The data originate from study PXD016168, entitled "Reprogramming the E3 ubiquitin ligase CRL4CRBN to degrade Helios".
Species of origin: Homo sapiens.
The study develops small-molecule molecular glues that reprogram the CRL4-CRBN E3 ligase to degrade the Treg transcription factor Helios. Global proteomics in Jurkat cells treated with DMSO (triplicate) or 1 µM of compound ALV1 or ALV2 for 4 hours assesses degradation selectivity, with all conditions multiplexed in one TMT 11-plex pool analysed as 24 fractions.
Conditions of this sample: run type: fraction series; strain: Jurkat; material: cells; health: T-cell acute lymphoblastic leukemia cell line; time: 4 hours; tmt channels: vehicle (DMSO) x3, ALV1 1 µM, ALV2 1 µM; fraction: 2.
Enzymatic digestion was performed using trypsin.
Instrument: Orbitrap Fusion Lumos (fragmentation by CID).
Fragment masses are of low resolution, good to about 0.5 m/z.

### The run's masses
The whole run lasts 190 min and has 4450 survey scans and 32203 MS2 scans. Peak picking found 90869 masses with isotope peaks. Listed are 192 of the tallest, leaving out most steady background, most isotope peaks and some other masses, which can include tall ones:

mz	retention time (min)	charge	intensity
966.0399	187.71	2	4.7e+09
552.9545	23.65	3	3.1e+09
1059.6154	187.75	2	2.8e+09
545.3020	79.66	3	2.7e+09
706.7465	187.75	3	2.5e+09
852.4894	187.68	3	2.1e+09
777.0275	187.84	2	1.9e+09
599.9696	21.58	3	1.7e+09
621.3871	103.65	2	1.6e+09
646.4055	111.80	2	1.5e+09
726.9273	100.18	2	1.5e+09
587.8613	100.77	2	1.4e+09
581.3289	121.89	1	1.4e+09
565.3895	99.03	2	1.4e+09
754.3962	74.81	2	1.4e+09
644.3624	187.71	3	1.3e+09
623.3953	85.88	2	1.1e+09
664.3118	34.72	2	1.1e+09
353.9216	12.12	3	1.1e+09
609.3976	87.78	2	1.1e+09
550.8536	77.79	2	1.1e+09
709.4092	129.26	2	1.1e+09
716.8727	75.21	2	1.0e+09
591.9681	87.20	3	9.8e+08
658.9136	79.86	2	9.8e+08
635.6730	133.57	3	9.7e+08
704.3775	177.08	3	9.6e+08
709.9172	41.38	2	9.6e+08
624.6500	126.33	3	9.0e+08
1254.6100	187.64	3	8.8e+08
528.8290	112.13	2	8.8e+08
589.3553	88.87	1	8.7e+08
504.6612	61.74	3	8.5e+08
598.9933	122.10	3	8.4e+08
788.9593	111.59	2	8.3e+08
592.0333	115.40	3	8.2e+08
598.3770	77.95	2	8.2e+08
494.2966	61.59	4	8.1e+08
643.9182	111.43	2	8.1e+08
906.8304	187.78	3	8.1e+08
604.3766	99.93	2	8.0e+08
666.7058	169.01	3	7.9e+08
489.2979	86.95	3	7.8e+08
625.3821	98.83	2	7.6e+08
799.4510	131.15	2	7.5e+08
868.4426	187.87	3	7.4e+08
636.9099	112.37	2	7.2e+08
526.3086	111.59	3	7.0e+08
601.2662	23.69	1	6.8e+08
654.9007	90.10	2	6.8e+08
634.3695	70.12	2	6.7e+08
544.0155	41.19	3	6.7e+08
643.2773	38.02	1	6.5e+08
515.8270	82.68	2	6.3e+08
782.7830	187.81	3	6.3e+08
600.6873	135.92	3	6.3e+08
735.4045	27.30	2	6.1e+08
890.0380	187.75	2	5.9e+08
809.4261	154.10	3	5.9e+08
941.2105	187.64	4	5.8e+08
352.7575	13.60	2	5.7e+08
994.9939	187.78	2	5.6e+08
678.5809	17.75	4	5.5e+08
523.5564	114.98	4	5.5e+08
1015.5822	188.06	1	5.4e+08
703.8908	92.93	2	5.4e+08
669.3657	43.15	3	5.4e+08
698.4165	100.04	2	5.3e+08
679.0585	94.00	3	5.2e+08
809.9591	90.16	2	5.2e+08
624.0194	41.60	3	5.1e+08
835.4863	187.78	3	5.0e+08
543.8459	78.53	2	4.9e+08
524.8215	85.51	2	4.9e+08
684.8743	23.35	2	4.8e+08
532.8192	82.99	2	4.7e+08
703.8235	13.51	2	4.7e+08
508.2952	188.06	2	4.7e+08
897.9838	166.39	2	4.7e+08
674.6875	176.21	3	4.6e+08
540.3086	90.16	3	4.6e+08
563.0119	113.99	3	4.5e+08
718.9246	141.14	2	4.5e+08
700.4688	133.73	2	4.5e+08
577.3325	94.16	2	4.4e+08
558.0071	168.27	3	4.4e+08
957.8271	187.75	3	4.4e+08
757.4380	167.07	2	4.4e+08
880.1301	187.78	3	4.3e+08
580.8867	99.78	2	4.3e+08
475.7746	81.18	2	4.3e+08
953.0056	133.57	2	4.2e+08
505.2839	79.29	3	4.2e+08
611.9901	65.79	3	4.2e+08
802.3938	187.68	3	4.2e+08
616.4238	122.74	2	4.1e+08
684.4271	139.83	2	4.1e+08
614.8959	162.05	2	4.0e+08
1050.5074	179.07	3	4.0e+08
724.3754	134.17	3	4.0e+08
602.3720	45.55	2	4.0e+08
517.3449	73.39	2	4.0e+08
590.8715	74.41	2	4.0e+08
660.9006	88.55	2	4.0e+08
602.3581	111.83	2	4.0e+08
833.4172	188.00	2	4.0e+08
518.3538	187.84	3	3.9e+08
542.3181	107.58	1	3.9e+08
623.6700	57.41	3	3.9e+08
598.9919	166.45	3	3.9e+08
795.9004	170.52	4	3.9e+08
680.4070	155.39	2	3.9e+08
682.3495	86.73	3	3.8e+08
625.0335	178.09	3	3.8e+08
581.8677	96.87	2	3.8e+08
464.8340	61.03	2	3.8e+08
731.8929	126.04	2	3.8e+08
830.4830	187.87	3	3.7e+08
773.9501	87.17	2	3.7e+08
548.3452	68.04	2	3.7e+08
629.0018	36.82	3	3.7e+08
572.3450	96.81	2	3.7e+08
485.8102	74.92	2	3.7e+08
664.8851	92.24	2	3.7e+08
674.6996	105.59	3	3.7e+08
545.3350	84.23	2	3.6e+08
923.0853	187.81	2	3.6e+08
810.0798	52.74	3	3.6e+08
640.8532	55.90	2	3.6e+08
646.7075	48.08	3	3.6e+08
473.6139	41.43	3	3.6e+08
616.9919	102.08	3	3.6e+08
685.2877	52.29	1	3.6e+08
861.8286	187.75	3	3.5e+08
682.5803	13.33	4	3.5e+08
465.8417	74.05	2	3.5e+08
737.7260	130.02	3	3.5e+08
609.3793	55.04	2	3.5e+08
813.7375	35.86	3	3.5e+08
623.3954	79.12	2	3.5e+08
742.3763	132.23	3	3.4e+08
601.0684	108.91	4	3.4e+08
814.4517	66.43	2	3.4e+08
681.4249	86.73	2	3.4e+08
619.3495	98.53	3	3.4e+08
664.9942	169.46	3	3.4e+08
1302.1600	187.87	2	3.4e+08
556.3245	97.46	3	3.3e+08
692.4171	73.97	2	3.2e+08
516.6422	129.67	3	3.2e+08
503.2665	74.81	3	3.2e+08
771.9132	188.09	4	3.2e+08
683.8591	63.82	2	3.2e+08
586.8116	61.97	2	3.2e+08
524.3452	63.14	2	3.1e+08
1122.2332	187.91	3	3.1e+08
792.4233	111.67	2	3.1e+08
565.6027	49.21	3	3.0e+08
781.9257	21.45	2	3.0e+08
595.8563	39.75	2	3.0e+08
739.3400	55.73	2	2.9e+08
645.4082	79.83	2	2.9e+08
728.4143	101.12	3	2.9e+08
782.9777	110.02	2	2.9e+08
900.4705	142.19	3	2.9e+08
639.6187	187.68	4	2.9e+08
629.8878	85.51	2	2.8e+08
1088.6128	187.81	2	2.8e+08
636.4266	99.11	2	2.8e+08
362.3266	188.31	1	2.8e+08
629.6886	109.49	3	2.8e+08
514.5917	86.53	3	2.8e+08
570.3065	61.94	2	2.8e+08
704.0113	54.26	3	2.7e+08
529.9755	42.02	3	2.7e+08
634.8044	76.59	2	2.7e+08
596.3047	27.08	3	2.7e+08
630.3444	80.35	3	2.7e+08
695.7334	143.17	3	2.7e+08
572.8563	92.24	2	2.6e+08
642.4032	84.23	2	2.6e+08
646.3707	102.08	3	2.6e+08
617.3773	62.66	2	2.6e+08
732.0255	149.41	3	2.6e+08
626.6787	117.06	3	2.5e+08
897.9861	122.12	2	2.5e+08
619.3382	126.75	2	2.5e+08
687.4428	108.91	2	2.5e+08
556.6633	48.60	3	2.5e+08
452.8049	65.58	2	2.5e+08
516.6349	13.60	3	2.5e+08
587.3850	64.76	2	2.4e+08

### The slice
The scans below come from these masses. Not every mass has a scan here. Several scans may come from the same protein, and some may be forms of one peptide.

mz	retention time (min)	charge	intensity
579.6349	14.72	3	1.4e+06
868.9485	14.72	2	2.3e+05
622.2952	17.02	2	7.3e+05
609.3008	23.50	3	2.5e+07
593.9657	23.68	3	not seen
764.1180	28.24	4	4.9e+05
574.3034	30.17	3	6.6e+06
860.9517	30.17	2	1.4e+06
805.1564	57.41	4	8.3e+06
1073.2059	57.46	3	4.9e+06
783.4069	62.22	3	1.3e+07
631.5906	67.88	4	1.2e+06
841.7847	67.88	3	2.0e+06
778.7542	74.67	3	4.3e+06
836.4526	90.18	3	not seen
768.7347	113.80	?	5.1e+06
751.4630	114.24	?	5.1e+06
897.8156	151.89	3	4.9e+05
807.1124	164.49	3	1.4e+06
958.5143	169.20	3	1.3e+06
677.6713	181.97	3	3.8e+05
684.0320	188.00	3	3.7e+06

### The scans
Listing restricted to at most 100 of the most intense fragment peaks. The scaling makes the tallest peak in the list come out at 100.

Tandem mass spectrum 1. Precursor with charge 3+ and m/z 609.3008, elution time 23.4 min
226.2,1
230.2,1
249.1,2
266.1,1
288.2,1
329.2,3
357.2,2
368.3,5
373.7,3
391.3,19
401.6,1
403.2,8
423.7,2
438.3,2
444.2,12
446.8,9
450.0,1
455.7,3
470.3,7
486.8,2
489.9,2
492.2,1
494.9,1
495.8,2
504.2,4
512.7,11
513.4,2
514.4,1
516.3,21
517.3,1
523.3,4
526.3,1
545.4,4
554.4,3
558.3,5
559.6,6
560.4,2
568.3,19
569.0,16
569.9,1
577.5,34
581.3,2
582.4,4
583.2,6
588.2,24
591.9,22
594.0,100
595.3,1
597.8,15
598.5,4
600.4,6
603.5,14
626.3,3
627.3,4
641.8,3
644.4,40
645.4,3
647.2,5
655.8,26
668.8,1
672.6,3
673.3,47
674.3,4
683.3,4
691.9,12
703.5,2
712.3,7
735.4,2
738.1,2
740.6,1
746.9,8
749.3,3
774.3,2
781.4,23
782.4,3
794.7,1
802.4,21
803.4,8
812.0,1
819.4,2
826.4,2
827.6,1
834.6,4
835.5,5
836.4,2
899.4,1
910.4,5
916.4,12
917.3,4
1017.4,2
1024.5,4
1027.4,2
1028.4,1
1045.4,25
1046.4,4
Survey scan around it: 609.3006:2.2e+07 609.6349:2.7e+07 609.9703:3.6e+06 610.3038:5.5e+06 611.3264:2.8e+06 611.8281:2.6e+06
Candidates, best first:
1. [TMT6plex]-VDNDENEHQLS[Formyl]LR | highly likely, 90%
Protein: Nucleophosmin (NPM1, P06748)
Ion assignments:
ion	m/z
b1	329.2
y6²⁺	391.3
y3	403.2
b2	444.2
y7-H2O²⁺	446.8
y7²⁺	455.7
y8²⁺	512.7
y4	516.3
y4 M+1	517.3
b7²⁺	523.3
b3	558.3
y9-H2O²⁺	568.3
y9²⁺	577.5
b8²⁺	591.9
parent-H2O³⁺	603.5
y5-NH3	627.3
y5	644.4
b9²⁺	655.8
b4	673.3
b4 M+1	674.3
y11²⁺	691.9
b10²⁺	712.3
y12²⁺	749.3
y6	781.4
y6 M+1	782.4
b5	802.4
b5 M+1	803.4
b12²⁺	826.4
y7	910.4
b6	916.4
b6 M+1	917.3
y8	1024.5
b7-H2O	1027.4
b7-H2O M+1	1028.4
b7	1045.4
b7 M+1	1046.4

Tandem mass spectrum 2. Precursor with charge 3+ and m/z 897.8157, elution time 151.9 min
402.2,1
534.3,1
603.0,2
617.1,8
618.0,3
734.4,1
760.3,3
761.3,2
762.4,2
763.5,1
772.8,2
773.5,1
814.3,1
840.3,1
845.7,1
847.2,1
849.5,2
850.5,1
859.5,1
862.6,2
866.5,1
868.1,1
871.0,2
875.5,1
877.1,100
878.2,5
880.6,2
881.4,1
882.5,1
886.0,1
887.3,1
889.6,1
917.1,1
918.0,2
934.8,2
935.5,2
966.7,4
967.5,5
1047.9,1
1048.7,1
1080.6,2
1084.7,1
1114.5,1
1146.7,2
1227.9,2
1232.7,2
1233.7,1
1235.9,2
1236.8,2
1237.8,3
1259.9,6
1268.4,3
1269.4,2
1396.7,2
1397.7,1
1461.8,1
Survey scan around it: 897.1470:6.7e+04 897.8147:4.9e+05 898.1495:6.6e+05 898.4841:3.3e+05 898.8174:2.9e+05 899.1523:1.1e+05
Candidates, best first:
1. [TMT6plex]-GDC[Carbamidomethyl]TVLK[TMT6plex]PTLM[Oxidation]AAVPEIMDR | highly likely, 90%
Protein: Long-chain-fatty-acid--CoA ligase 4 (ACSL4, O60488)
Ion assignments:
ion	m/z
b7²⁺	617.1
y6	760.3
b10²⁺	772.8
b14²⁺	966.7
b7	1232.7
b7 M+1	1233.7

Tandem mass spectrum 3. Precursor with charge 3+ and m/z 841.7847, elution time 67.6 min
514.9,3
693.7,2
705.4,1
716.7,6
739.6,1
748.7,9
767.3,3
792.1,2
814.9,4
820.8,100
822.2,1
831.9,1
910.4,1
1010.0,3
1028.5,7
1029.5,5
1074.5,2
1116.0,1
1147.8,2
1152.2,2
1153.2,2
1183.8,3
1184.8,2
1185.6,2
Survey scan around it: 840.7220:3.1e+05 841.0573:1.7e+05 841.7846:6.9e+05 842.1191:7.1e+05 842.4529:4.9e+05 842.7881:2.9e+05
Candidates, best first:
1. [TMT6plex]-M[Oxidation]EGGIEEFK[TMT6plex]PPESNQK[TMT6plex] | highly likely, 90%
Protein: REST corepressor 3 (RCOR3, Q9P2K3)
Ion assignments:
ion	m/z
y7²⁺	514.9
y15³⁺	716.7
b9²⁺	748.7
y9²⁺	767.3
y14²⁺	1010.0
y7	1028.5
y7 M+1	1029.5

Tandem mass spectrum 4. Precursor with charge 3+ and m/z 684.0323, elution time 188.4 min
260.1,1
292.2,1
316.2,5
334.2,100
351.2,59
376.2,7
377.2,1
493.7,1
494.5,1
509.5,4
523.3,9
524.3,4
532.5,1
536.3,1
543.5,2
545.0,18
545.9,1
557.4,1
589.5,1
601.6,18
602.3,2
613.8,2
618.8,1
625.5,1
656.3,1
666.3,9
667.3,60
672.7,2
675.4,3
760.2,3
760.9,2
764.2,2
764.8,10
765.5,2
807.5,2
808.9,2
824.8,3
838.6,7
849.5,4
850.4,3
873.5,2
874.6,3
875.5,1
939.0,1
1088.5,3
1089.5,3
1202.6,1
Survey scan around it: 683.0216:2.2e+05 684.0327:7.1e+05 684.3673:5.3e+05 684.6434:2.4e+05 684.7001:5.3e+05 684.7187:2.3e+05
Candidates, best first: unidentified

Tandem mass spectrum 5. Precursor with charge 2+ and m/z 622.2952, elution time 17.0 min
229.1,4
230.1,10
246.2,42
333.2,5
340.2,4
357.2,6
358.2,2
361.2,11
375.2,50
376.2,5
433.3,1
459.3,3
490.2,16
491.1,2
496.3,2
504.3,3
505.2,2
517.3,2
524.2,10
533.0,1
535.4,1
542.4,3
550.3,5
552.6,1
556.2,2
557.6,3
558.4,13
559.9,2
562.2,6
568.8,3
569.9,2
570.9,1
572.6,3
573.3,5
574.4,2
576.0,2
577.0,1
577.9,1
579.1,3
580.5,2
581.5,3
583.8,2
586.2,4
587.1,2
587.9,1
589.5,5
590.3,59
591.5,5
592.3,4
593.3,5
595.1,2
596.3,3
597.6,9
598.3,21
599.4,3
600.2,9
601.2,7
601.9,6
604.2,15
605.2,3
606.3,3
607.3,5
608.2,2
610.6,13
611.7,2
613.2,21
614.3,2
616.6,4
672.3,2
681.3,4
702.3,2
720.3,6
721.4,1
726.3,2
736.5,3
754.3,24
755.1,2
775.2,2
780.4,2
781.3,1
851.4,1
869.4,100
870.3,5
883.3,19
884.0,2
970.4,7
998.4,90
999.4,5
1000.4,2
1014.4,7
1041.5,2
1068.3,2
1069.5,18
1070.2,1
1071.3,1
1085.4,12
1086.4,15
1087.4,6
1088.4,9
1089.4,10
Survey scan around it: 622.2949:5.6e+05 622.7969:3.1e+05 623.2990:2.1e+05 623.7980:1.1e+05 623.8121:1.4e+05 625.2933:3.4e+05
Candidates, best first:
1. [TMT6plex]-MYTEDEAR | almost certain, 99%
Protein: Acylphosphatase-2 (ACYP2, P14621)
Ion assignments:
ion	m/z
y2-NH3	229.1
y2	246.2
a1	333.2
y3-H2O	357.2
b1	361.2
y3	375.2
y3 M+1	376.2
y4	490.2
y4 M+1	491.1
a2	496.3
b2	524.2
b3-H2O	607.3
b3-H2O M+1	608.2
parent-H2O²⁺	613.2
y6	720.3
y6 M+1	721.4
b4	754.3
b5	869.4
b5 M+1	870.3
y7	883.3
a6	970.4
b6	998.4
b6 M+1	999.4
a7	1041.5
b7	1069.5

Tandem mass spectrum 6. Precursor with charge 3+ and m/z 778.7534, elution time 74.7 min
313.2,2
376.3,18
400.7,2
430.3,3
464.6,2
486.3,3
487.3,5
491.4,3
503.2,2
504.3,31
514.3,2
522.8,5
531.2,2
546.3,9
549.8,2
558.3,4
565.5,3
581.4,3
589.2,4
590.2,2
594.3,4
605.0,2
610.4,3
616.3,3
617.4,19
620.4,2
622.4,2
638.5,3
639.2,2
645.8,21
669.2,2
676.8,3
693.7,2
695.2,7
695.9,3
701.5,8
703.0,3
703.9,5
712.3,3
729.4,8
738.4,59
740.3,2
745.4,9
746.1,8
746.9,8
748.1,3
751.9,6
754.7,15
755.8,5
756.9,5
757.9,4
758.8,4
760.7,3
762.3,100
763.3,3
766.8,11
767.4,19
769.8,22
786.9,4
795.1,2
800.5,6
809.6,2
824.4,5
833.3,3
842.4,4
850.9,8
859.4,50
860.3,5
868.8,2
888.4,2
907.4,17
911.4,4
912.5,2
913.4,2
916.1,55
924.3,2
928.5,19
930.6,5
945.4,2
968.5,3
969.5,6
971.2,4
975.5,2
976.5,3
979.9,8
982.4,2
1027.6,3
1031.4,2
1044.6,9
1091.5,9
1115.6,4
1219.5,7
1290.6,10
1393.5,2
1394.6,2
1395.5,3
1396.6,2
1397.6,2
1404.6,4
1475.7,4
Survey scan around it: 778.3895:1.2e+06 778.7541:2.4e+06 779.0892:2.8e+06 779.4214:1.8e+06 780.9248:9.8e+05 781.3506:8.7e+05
Candidates, best first:
1. [TMT6plex]-EEQLAQYQANANQLQK[TMT6plex] | almost certain, 99%
Protein: Kinesin-like protein KIF16B (KIF16B, Q96L93)
Ion assignments:
ion	m/z
y1	376.3
y2-H2O	486.3
y2-NH3	487.3
y2	504.3
b7²⁺	546.3
y8²⁺	558.3
b8²⁺	610.4
b3	616.3
y3	617.4
y9²⁺	622.4
b9²⁺	645.8
y10²⁺	703.9
b4-NH3	712.3
b4 or b11-H2O²⁺	729.4
b11²⁺	738.4
y4	745.4
b5	800.5
y5 or b13²⁺	859.4
b14-H2O²⁺ or b14-NH3²⁺	907.4
b6-NH3	911.4
b14²⁺	916.1
b6	928.5
y6	930.6
y7-NH3	1027.6
y7	1044.6
b7	1091.5
y8	1115.6
b8	1219.5
b9	1290.6
b10	1404.6
b11	1475.7

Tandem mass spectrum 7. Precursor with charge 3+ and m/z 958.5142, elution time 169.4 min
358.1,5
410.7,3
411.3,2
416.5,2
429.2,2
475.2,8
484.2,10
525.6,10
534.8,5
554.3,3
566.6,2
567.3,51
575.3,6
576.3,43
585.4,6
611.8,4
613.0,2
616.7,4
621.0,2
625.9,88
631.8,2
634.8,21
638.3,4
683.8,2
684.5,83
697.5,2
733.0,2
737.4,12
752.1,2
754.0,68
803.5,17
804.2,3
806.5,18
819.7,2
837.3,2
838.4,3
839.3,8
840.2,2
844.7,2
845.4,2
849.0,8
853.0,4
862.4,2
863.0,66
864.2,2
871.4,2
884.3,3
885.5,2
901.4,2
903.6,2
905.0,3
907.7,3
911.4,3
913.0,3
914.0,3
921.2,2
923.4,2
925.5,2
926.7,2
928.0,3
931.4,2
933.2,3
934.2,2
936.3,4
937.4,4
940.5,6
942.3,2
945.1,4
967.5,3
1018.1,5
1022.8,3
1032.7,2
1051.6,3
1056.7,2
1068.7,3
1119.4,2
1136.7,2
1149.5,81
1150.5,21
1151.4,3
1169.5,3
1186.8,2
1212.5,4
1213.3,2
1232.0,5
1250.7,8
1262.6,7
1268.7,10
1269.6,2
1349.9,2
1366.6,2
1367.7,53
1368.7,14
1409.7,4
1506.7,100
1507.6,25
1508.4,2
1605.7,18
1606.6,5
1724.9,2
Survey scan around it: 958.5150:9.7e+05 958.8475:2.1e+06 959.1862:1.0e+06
Candidates, best first:
1. [TMT6plex]-HSALVTETTVVPFLPVNPEYSSTR | almost certain, 99%
Protein: ARF GTPase-activating protein GIT2 (GIT2, Q14161)
Ion assignments:
ion	m/z
b7²⁺	484.2
b8²⁺	534.8
y10²⁺	575.3
b9²⁺	585.4
y11²⁺	631.8
b10²⁺	634.8
b4	638.3
b11²⁺	684.5
b5	737.4
y13²⁺	754.0
y14²⁺	803.5
b13²⁺	806.5
b6	838.4
y7	839.3
y7 M+1	840.2
y15²⁺	853.0
b14²⁺	863.0
y16²⁺	903.6
b7	967.5
b17²⁺	1018.1
y10	1149.5
y10 M+1	1150.5
b9	1169.5
b20²⁺	1212.5
b10-H2O	1250.7
y11	1262.6
b10	1268.7
b10 M+1	1269.6
b11	1367.7
b11 M+1	1368.7
y12	1409.7
y13	1506.7
y13 M+1	1507.6
y14	1605.7
y14 M+1	1606.6
b14	1724.9

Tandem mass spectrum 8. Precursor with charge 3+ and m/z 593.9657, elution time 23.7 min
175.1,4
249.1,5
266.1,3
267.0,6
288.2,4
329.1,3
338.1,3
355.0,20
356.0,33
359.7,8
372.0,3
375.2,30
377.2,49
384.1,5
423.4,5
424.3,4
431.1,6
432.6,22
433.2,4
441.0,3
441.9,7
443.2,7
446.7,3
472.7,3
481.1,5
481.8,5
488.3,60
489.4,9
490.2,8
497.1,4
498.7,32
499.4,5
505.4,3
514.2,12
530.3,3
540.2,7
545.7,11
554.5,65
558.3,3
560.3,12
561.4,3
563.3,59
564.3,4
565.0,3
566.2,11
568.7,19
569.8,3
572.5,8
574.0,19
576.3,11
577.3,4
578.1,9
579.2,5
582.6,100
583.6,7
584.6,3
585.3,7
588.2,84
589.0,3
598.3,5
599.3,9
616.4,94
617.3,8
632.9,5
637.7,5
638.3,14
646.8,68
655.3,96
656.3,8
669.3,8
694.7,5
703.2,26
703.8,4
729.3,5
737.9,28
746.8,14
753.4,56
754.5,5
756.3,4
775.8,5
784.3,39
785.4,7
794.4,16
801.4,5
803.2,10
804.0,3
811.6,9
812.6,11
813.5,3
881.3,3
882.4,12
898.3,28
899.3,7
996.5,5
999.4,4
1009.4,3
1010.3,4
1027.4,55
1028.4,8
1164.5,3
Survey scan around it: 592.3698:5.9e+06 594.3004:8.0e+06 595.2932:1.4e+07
Candidates, best first:
1. [TMT6plex]-VD[Dehydrated]NDENEHQLSLR | about even, 50%
2. [TMT6plex]-VDND[Dehydrated]ENEHQLSLR | about even, 40%
The peaks do not settle the modification site.
Protein: Nucleophosmin (NPM1, P06748)
Ion assignments, assuming the first:
ion	m/z
y1	175.1
y2	288.2
b1	329.1
y3	375.2
y6²⁺	377.2
y7²⁺	441.9
y4	488.3
y4 M+1	489.4
y8²⁺	498.7
b7²⁺	514.2
b3	540.2
y9²⁺	563.3
b8²⁺	582.6
parent-H2O³⁺	588.2
y5-H2O	598.3
y5-NH3	599.3
y5	616.4
y5 M+1	617.3
b9²⁺	646.8
b4	655.3
b4 M+1	656.3
b10²⁺	703.2
b11-H2O²⁺	737.9
b11²⁺	746.8
y6	753.4
y6 M+1	754.5
b5	784.3
b5 M+1	785.4
b12-H2O²⁺	794.4
b12²⁺	803.2
y7	882.4
b6	898.3
b6 M+1	899.3
y8	996.5
b7-H2O	1009.4
b7	1027.4
b7 M+1	1028.4
b8	1164.5

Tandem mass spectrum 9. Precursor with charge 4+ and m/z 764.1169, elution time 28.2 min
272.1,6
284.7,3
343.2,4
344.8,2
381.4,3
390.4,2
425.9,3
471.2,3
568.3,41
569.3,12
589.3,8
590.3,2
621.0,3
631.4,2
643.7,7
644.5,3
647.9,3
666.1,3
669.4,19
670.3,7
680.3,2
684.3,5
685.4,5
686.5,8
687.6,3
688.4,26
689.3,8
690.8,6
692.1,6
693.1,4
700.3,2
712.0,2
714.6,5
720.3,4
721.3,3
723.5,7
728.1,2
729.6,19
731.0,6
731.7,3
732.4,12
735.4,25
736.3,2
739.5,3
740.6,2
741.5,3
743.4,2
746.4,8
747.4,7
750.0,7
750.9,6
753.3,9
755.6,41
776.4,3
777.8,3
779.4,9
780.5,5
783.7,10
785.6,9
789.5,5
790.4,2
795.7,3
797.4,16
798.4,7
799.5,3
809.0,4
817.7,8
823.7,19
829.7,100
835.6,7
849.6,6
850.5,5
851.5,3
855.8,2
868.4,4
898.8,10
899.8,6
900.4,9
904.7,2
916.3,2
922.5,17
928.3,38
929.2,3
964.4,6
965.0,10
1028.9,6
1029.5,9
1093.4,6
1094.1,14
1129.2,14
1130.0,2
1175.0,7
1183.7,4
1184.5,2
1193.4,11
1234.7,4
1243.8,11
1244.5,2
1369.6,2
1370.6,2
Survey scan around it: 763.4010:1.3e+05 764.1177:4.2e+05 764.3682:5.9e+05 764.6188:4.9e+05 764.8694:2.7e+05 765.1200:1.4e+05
Candidates, best first:
1. [TMT6plex]-SASNVPSGK[TMT6plex]S[Phospho]TDEEEEAQTPQAPR | about even, 45%
2. [TMT6plex]-SASNVPSGK[TMT6plex]ST[Phospho]DEEEEAQTPQAPR | less likely, 25%
3. [TMT6plex]-SASNVPS[Phospho]GK[TMT6plex]STDEEEEAQTPQAPR | less likely, 20%
The peaks do not settle the modification site.
Protein: REST corepressor 3 (RCOR3, Q9P2K3)
Ion assignments, assuming the first:
ion	m/z
y2	272.1
y3	343.2
y4	471.2
y5	568.3
y5 M+1	569.3
b4	589.3
b4 M+1	590.3
y6	669.4
b5	688.4
b5 M+1	689.3
y7-H2O	779.4
y7	797.4
y7 M+1	798.4
y8	868.4
b17²⁺	1129.2
b18²⁺	1193.4
b19²⁺	1243.8

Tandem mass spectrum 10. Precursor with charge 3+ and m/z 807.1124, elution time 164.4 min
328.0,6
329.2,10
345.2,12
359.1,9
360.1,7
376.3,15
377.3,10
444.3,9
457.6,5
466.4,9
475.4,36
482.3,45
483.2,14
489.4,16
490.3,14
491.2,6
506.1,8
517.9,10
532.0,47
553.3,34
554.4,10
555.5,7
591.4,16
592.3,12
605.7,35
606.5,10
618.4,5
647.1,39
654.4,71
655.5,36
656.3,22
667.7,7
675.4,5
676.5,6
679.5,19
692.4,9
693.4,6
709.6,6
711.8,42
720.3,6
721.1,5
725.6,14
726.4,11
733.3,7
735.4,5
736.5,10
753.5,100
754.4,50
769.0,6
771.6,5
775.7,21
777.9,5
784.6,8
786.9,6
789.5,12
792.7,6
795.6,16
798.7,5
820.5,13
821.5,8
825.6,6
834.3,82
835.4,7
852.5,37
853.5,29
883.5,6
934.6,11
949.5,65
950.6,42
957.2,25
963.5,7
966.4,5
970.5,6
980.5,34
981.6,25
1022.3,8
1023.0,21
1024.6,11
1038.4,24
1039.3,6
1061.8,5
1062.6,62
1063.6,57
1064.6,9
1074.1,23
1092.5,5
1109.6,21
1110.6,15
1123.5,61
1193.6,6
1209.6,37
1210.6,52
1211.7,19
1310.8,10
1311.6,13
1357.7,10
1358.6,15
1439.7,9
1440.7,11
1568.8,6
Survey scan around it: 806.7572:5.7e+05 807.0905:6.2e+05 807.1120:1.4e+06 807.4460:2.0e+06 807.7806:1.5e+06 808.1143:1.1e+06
Candidates, best first:
1. [TMT6plex]-TIFTQEIFTEQVVTAHAVR | almost certain, 99%
Protein: Integrator complex subunit 2 (INTS2, Q9H0H0)
Ion assignments:
ion	m/z
y3	345.2
b2	444.3
b6²⁺	475.4
y4	482.3
y4 M+1	483.2
y5	553.3
y5 M+1	554.4
b3	591.4
y11²⁺	605.7
b9-H2O²⁺	647.1
y6	654.4
y6 M+1	655.5
y12²⁺	679.5
b4	692.4
b10²⁺	720.3
y7-H2O	735.4
y7	753.5
y7 M+1	754.4
b11²⁺	784.6
b5	820.5
b5 M+1	821.5
b12²⁺	834.3
y8	852.5
b13²⁺	883.5
b6	949.5
b6 M+1	950.6
y9-NH3	963.5
y9	980.5
y9 M+1	981.6
b16²⁺	1038.4
b7	1062.6
y10-NH3	1092.5
y10	1109.6
y10 M+1	1110.6
b18²⁺	1123.5
y11-NH3	1193.6
b8	1209.6
y11	1210.6
y11 M+1	1211.7
b9	1310.8
y12	1357.7
b10	1439.7

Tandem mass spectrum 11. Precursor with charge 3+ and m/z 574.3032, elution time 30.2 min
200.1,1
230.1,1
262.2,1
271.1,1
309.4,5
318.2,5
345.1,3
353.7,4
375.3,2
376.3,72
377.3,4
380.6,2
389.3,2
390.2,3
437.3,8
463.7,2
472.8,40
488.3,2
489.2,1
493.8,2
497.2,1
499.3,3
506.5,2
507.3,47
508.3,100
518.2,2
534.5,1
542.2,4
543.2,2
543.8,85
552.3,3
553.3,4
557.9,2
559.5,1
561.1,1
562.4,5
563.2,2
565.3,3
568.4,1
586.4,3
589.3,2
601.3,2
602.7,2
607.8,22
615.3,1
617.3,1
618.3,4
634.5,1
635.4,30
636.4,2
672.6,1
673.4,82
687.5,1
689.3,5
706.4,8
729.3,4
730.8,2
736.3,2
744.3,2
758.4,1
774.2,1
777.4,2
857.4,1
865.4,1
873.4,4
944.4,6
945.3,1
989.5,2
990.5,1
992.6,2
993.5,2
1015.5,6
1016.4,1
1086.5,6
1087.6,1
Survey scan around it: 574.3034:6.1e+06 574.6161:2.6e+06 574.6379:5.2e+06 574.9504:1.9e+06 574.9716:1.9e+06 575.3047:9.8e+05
Candidates, best first:
1. [TMT6plex]-QQEEEAAAQMK[TMT6plex] | almost certain, 99%
Protein: Regulator of nonsense transcripts 2 (UPF2, Q9HAU5)
Ion assignments:
ion	m/z
y3²⁺	318.2
y4²⁺	353.7
y1	376.3
y1 M+1	377.3
b5²⁺	437.3
b6²⁺	472.8
b7-H2O²⁺	499.3
y2	507.3
b7²⁺	508.3
b8²⁺	543.8
b9²⁺	607.8
y3	635.4
y3 M+1	636.4
b10²⁺	673.4
y4-NH3	689.3
y4	706.4
b5	873.4
b6	944.4
b6 M+1	945.3
b7	1015.5
b7 M+1	1016.4
b8	1086.5
b8 M+1	1087.6

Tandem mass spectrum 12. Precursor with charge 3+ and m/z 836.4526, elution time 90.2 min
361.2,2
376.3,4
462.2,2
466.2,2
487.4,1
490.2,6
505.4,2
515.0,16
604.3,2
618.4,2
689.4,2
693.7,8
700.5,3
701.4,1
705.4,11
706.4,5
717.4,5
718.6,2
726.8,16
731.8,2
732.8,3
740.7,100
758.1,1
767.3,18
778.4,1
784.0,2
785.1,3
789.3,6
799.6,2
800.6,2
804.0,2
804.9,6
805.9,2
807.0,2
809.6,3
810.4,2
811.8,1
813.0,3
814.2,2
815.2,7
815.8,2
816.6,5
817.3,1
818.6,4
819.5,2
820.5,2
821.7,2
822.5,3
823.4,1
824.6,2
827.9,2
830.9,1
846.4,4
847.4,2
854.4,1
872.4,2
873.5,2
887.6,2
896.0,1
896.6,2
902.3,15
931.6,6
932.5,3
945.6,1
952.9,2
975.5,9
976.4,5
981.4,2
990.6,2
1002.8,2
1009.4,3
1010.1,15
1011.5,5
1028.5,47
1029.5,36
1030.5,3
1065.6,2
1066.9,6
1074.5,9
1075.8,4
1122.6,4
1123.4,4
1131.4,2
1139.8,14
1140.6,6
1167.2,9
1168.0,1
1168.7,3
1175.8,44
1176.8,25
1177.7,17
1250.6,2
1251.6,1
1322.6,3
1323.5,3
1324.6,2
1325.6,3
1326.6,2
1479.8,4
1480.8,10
Against scan 3, the neutral mass is about 16.00 Da lighter. Shared peaks include scan 3's y7, y7²⁺ and y9²⁺. Shifted by that mass, divided by the ion's charge: scan 3's b9²⁺ to 740.7.
Candidates, best first:
1. [TMT6plex]-MEGGIEEFK[TMT6plex]PPESNQK[TMT6plex] | almost certain, 99%
Protein: REST corepressor 3 (RCOR3, Q9P2K3)
Ion assignments:
ion	m/z
y1	376.3
b2	490.2
y7²⁺	515.0
b4	604.3
y3	618.4
y4	705.4
y4 M+1	706.4
b5	717.4
b9²⁺	740.7
y9²⁺	767.3
b6	846.4
b6 M+1	847.4
b12²⁺	902.3
y6	931.6
y6 M+1	932.5
b7	975.5
b7 M+1	976.4
y7-NH3	1011.5
y7	1028.5
y7 M+1	1029.5
y15²⁺	1074.5
b8	1122.6
b9	1479.8

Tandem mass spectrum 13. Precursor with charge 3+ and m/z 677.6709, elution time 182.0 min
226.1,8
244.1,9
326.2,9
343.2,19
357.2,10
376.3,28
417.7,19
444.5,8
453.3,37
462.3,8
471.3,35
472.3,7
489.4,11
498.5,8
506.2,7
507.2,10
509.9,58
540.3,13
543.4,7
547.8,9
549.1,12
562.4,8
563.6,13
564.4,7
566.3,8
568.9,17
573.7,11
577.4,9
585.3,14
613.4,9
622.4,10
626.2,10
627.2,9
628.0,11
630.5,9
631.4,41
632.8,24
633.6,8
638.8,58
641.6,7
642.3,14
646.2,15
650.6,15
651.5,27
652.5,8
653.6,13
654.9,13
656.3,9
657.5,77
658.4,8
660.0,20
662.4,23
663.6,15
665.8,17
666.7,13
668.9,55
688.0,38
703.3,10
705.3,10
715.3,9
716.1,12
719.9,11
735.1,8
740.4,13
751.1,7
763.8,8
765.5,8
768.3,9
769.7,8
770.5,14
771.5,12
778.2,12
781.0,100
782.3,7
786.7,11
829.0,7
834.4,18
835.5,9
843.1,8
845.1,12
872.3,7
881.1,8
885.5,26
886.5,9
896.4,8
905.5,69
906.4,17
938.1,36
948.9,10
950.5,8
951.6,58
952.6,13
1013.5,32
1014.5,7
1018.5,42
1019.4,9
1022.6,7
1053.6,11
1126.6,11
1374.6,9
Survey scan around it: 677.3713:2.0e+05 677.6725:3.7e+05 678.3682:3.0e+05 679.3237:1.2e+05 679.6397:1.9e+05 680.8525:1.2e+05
Candidates, best first: no confident match

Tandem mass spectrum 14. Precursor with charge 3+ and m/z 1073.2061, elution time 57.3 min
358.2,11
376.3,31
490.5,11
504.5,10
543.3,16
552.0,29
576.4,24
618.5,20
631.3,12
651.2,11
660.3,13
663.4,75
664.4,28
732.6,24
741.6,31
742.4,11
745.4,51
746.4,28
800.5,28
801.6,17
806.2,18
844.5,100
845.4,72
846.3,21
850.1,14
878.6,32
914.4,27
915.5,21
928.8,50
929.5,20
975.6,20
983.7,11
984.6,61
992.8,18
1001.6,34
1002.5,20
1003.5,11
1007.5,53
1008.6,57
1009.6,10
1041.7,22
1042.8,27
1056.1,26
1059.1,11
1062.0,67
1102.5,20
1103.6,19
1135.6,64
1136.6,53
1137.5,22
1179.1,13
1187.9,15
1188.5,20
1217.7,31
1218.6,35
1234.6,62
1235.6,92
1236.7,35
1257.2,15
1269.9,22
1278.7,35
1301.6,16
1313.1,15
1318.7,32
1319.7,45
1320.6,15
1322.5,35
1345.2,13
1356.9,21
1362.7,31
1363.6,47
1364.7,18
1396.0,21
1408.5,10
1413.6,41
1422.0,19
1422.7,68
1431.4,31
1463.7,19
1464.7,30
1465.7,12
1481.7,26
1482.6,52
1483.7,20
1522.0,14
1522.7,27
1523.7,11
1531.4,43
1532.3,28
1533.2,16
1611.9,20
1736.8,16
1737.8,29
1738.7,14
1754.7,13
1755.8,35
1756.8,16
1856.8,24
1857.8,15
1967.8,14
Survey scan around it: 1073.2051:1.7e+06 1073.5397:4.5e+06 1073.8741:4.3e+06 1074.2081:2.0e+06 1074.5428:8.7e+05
Candidates, best first:
1. [TMT6plex]-QATTNVYQVQTGSEYTDTSNHSSLK[TMT6plex] | almost certain, 99%
Protein: ARF GTPase-activating protein GIT2 (GIT2, Q14161)
Ion assignments:
ion	m/z
b1	358.2
y1	376.3
y8²⁺	552.0
y3	576.4
b4	631.3
y4	663.4
y4 M+1	664.4
y11²⁺	741.6
b5	745.4
b5 M+1	746.4
y5	800.5
y5 M+1	801.6
y12²⁺	806.2
b6	844.5
y6	914.4
y15²⁺	928.8
y7	1001.6
y7 M+1	1002.5
b7	1007.5
y8	1102.5
b8	1135.6
b8 M+1	1136.6
y19²⁺	1187.9
y9	1217.7
b9	1234.6
y10-NH3	1301.6
y10	1318.7
b10	1362.7
b11 or y11-H2O	1463.7
y11-NH3	1464.7
y11-NH3 M+1	1465.7
y11	1481.7
b14	1736.8
y14-NH3	1737.8
y14-NH3 M+1	1738.7
y14	1754.7

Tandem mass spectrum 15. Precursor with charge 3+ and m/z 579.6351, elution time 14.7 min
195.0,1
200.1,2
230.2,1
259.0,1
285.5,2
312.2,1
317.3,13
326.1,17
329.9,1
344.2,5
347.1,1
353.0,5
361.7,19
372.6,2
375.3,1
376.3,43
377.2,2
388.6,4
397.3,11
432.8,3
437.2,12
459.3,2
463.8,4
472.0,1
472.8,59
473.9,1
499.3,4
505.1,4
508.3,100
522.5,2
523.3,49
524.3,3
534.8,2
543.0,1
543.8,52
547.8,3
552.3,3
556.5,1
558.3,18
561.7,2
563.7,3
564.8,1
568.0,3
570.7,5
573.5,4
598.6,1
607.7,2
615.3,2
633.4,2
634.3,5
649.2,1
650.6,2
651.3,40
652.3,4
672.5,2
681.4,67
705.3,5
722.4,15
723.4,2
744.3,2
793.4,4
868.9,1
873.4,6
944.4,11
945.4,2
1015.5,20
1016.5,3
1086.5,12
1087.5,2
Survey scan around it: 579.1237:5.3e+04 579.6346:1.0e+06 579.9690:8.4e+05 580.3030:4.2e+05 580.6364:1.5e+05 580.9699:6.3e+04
Compared with scan 11, the neutral mass is about 16.00 Da heavier. Recurring here: that scan's b6, b6²⁺, b7, b7²⁺, b8, b8²⁺, b9²⁺ and y1. Shifted by that mass, divided by the ion's charge: that scan's b10²⁺ to 681.4, y2 to 523.3, y3 to 651.3, y3²⁺ to 326.1, y4 to 722.4.
Candidates, best first:
1. [TMT6plex]-QQEEEAAAQM[Oxidation]K[TMT6plex] | almost certain, 99%
Protein: Regulator of nonsense transcripts 2 (UPF2, Q9HAU5)
Ion assignments:
ion	m/z
y3²⁺	326.1
y4²⁺	361.7
y1	376.3
y1 M+1	377.2
y5²⁺	397.3
y6²⁺	432.8
b5²⁺	437.2
b6-H2O²⁺	463.8
b6²⁺	472.8
b7-H2O²⁺	499.3
b7²⁺	508.3
y2	523.3
y2 M+1	524.3
b8²⁺	543.8
y8²⁺	561.7
b9²⁺	607.7
y3-H2O	633.4
y3-NH3	634.3
y3	651.3
y3 M+1	652.3
b10-H2O²⁺	672.5
b10²⁺	681.4
y4-NH3	705.3
y4	722.4
y4 M+1	723.4
b4	744.3
y5	793.4
b5	873.4
b6	944.4
b6 M+1	945.4
b7	1015.5
b7 M+1	1016.5
b8	1086.5
b8 M+1	1087.5

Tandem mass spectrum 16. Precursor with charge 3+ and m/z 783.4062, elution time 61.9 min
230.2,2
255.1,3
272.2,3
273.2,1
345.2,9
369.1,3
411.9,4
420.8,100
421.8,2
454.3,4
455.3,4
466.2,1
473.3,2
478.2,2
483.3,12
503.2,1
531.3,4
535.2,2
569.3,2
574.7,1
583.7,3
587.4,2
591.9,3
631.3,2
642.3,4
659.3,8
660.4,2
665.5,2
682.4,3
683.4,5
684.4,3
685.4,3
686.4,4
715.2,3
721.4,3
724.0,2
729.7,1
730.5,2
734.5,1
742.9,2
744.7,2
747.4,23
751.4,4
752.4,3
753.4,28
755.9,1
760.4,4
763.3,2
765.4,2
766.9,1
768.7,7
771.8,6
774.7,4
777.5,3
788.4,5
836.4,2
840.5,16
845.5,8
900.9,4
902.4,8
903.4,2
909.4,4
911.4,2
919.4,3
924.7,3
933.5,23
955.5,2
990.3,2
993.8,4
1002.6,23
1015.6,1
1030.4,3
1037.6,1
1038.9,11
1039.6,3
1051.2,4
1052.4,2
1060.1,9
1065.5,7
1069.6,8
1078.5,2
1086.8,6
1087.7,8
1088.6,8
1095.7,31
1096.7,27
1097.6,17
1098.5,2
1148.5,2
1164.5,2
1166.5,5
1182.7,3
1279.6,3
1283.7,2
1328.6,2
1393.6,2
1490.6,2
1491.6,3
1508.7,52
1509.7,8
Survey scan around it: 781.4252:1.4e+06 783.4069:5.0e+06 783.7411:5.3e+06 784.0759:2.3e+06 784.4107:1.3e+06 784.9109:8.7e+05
Candidates, best first:
1. [TMT6plex]-DWQEGGYTINDK[TMT6plex]PNPR | almost certain, 99%
Protein: Long-chain-fatty-acid--CoA ligase 4 (ACSL4, O60488)
Ion assignments:
ion	m/z
y2-NH3	255.1
y2	272.2
b1	345.2
y3-NH3	369.1
y5²⁺	420.8
y6²⁺	478.2
y4	483.3
b2	531.3
y8²⁺	591.9
b3	659.3
b3 M+1	660.4
y10²⁺	724.0
a4	760.4
b4	788.4
y5	840.5
b5 or y13²⁺	845.5
b6	902.4
b6 M+1	903.4
y14²⁺	909.4
b12²⁺	933.5
y6	955.5
y15²⁺	1002.6
b14²⁺	1038.9
b7	1065.5
y7	1069.6
b15²⁺	1087.7
b8	1166.5
y8	1182.7
b9	1279.6
y9	1283.7
b10	1393.6
b11-H2O	1490.6
b11-NH3	1491.6
b11	1508.7
b11 M+1	1509.7

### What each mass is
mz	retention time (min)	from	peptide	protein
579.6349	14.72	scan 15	[TMT6plex]-QQEEEAAAQM[Oxidation]K[TMT6plex]	UPF2
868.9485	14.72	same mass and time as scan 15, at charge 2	[TMT6plex]-QQEEEAAAQM[Oxidation]K[TMT6plex]	UPF2
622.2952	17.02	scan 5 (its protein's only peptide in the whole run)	[TMT6plex]-MYTEDEAR	ACYP2 (rests on one peptide)
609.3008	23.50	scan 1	[TMT6plex]-VDNDENEHQLS[Formyl]LR	NPM1
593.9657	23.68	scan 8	[TMT6plex]-VD[Dehydrated]NDENEHQLSLR (site uncertain)	NPM1
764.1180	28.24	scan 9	[TMT6plex]-SASNVPSGK[TMT6plex]S[Phospho]TDEEEEAQTPQAPR (site uncertain)	RCOR3
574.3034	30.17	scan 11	[TMT6plex]-QQEEEAAAQMK[TMT6plex]	UPF2
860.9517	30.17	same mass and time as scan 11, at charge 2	[TMT6plex]-QQEEEAAAQMK[TMT6plex]	UPF2
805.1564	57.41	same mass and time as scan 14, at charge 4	[TMT6plex]-QATTNVYQVQTGSEYTDTSNHSSLK[TMT6plex]	GIT2
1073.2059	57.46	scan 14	[TMT6plex]-QATTNVYQVQTGSEYTDTSNHSSLK[TMT6plex]	GIT2
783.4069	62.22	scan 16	[TMT6plex]-DWQEGGYTINDK[TMT6plex]PNPR	ACSL4
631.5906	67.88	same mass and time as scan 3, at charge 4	[TMT6plex]-M[Oxidation]EGGIEEFK[TMT6plex]PPESNQK[TMT6plex]	RCOR3
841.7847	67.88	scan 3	[TMT6plex]-M[Oxidation]EGGIEEFK[TMT6plex]PPESNQK[TMT6plex]	RCOR3
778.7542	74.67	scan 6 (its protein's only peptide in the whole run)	[TMT6plex]-EEQLAQYQANANQLQK[TMT6plex]	KIF16B (rests on one peptide)
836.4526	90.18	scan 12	[TMT6plex]-MEGGIEEFK[TMT6plex]PPESNQK[TMT6plex]	RCOR3
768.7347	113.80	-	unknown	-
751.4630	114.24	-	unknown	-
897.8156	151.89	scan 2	[TMT6plex]-GDC[Carbamidomethyl]TVLK[TMT6plex]PTLM[Oxidation]AAVPEIMDR	ACSL4
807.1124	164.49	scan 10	[TMT6plex]-TIFTQEIFTEQVVTAHAVR	INTS2
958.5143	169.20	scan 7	[TMT6plex]-HSALVTETTVVPFLPVNPEYSSTR	GIT2
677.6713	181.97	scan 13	unknown	-
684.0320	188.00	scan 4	unknown	-

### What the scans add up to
- Scans 2 and 16: 2 peptides of Long-chain-fatty-acid--CoA ligase 4 (ACSL4, O60488). These scans cover residues 361-380 and 501-516 of its 711 residues.
- Scans 3, 9 and 12: 2 peptides of REST corepressor 3 (RCOR3, Q9P2K3). These scans cover residues 270-285 and 366-389 of its 495 residues.
- Scans 7 and 14: 2 peptides of ARF GTPase-activating protein GIT2 (GIT2, Q14161). These scans cover residues 304-327 and 478-502 of its 759 residues.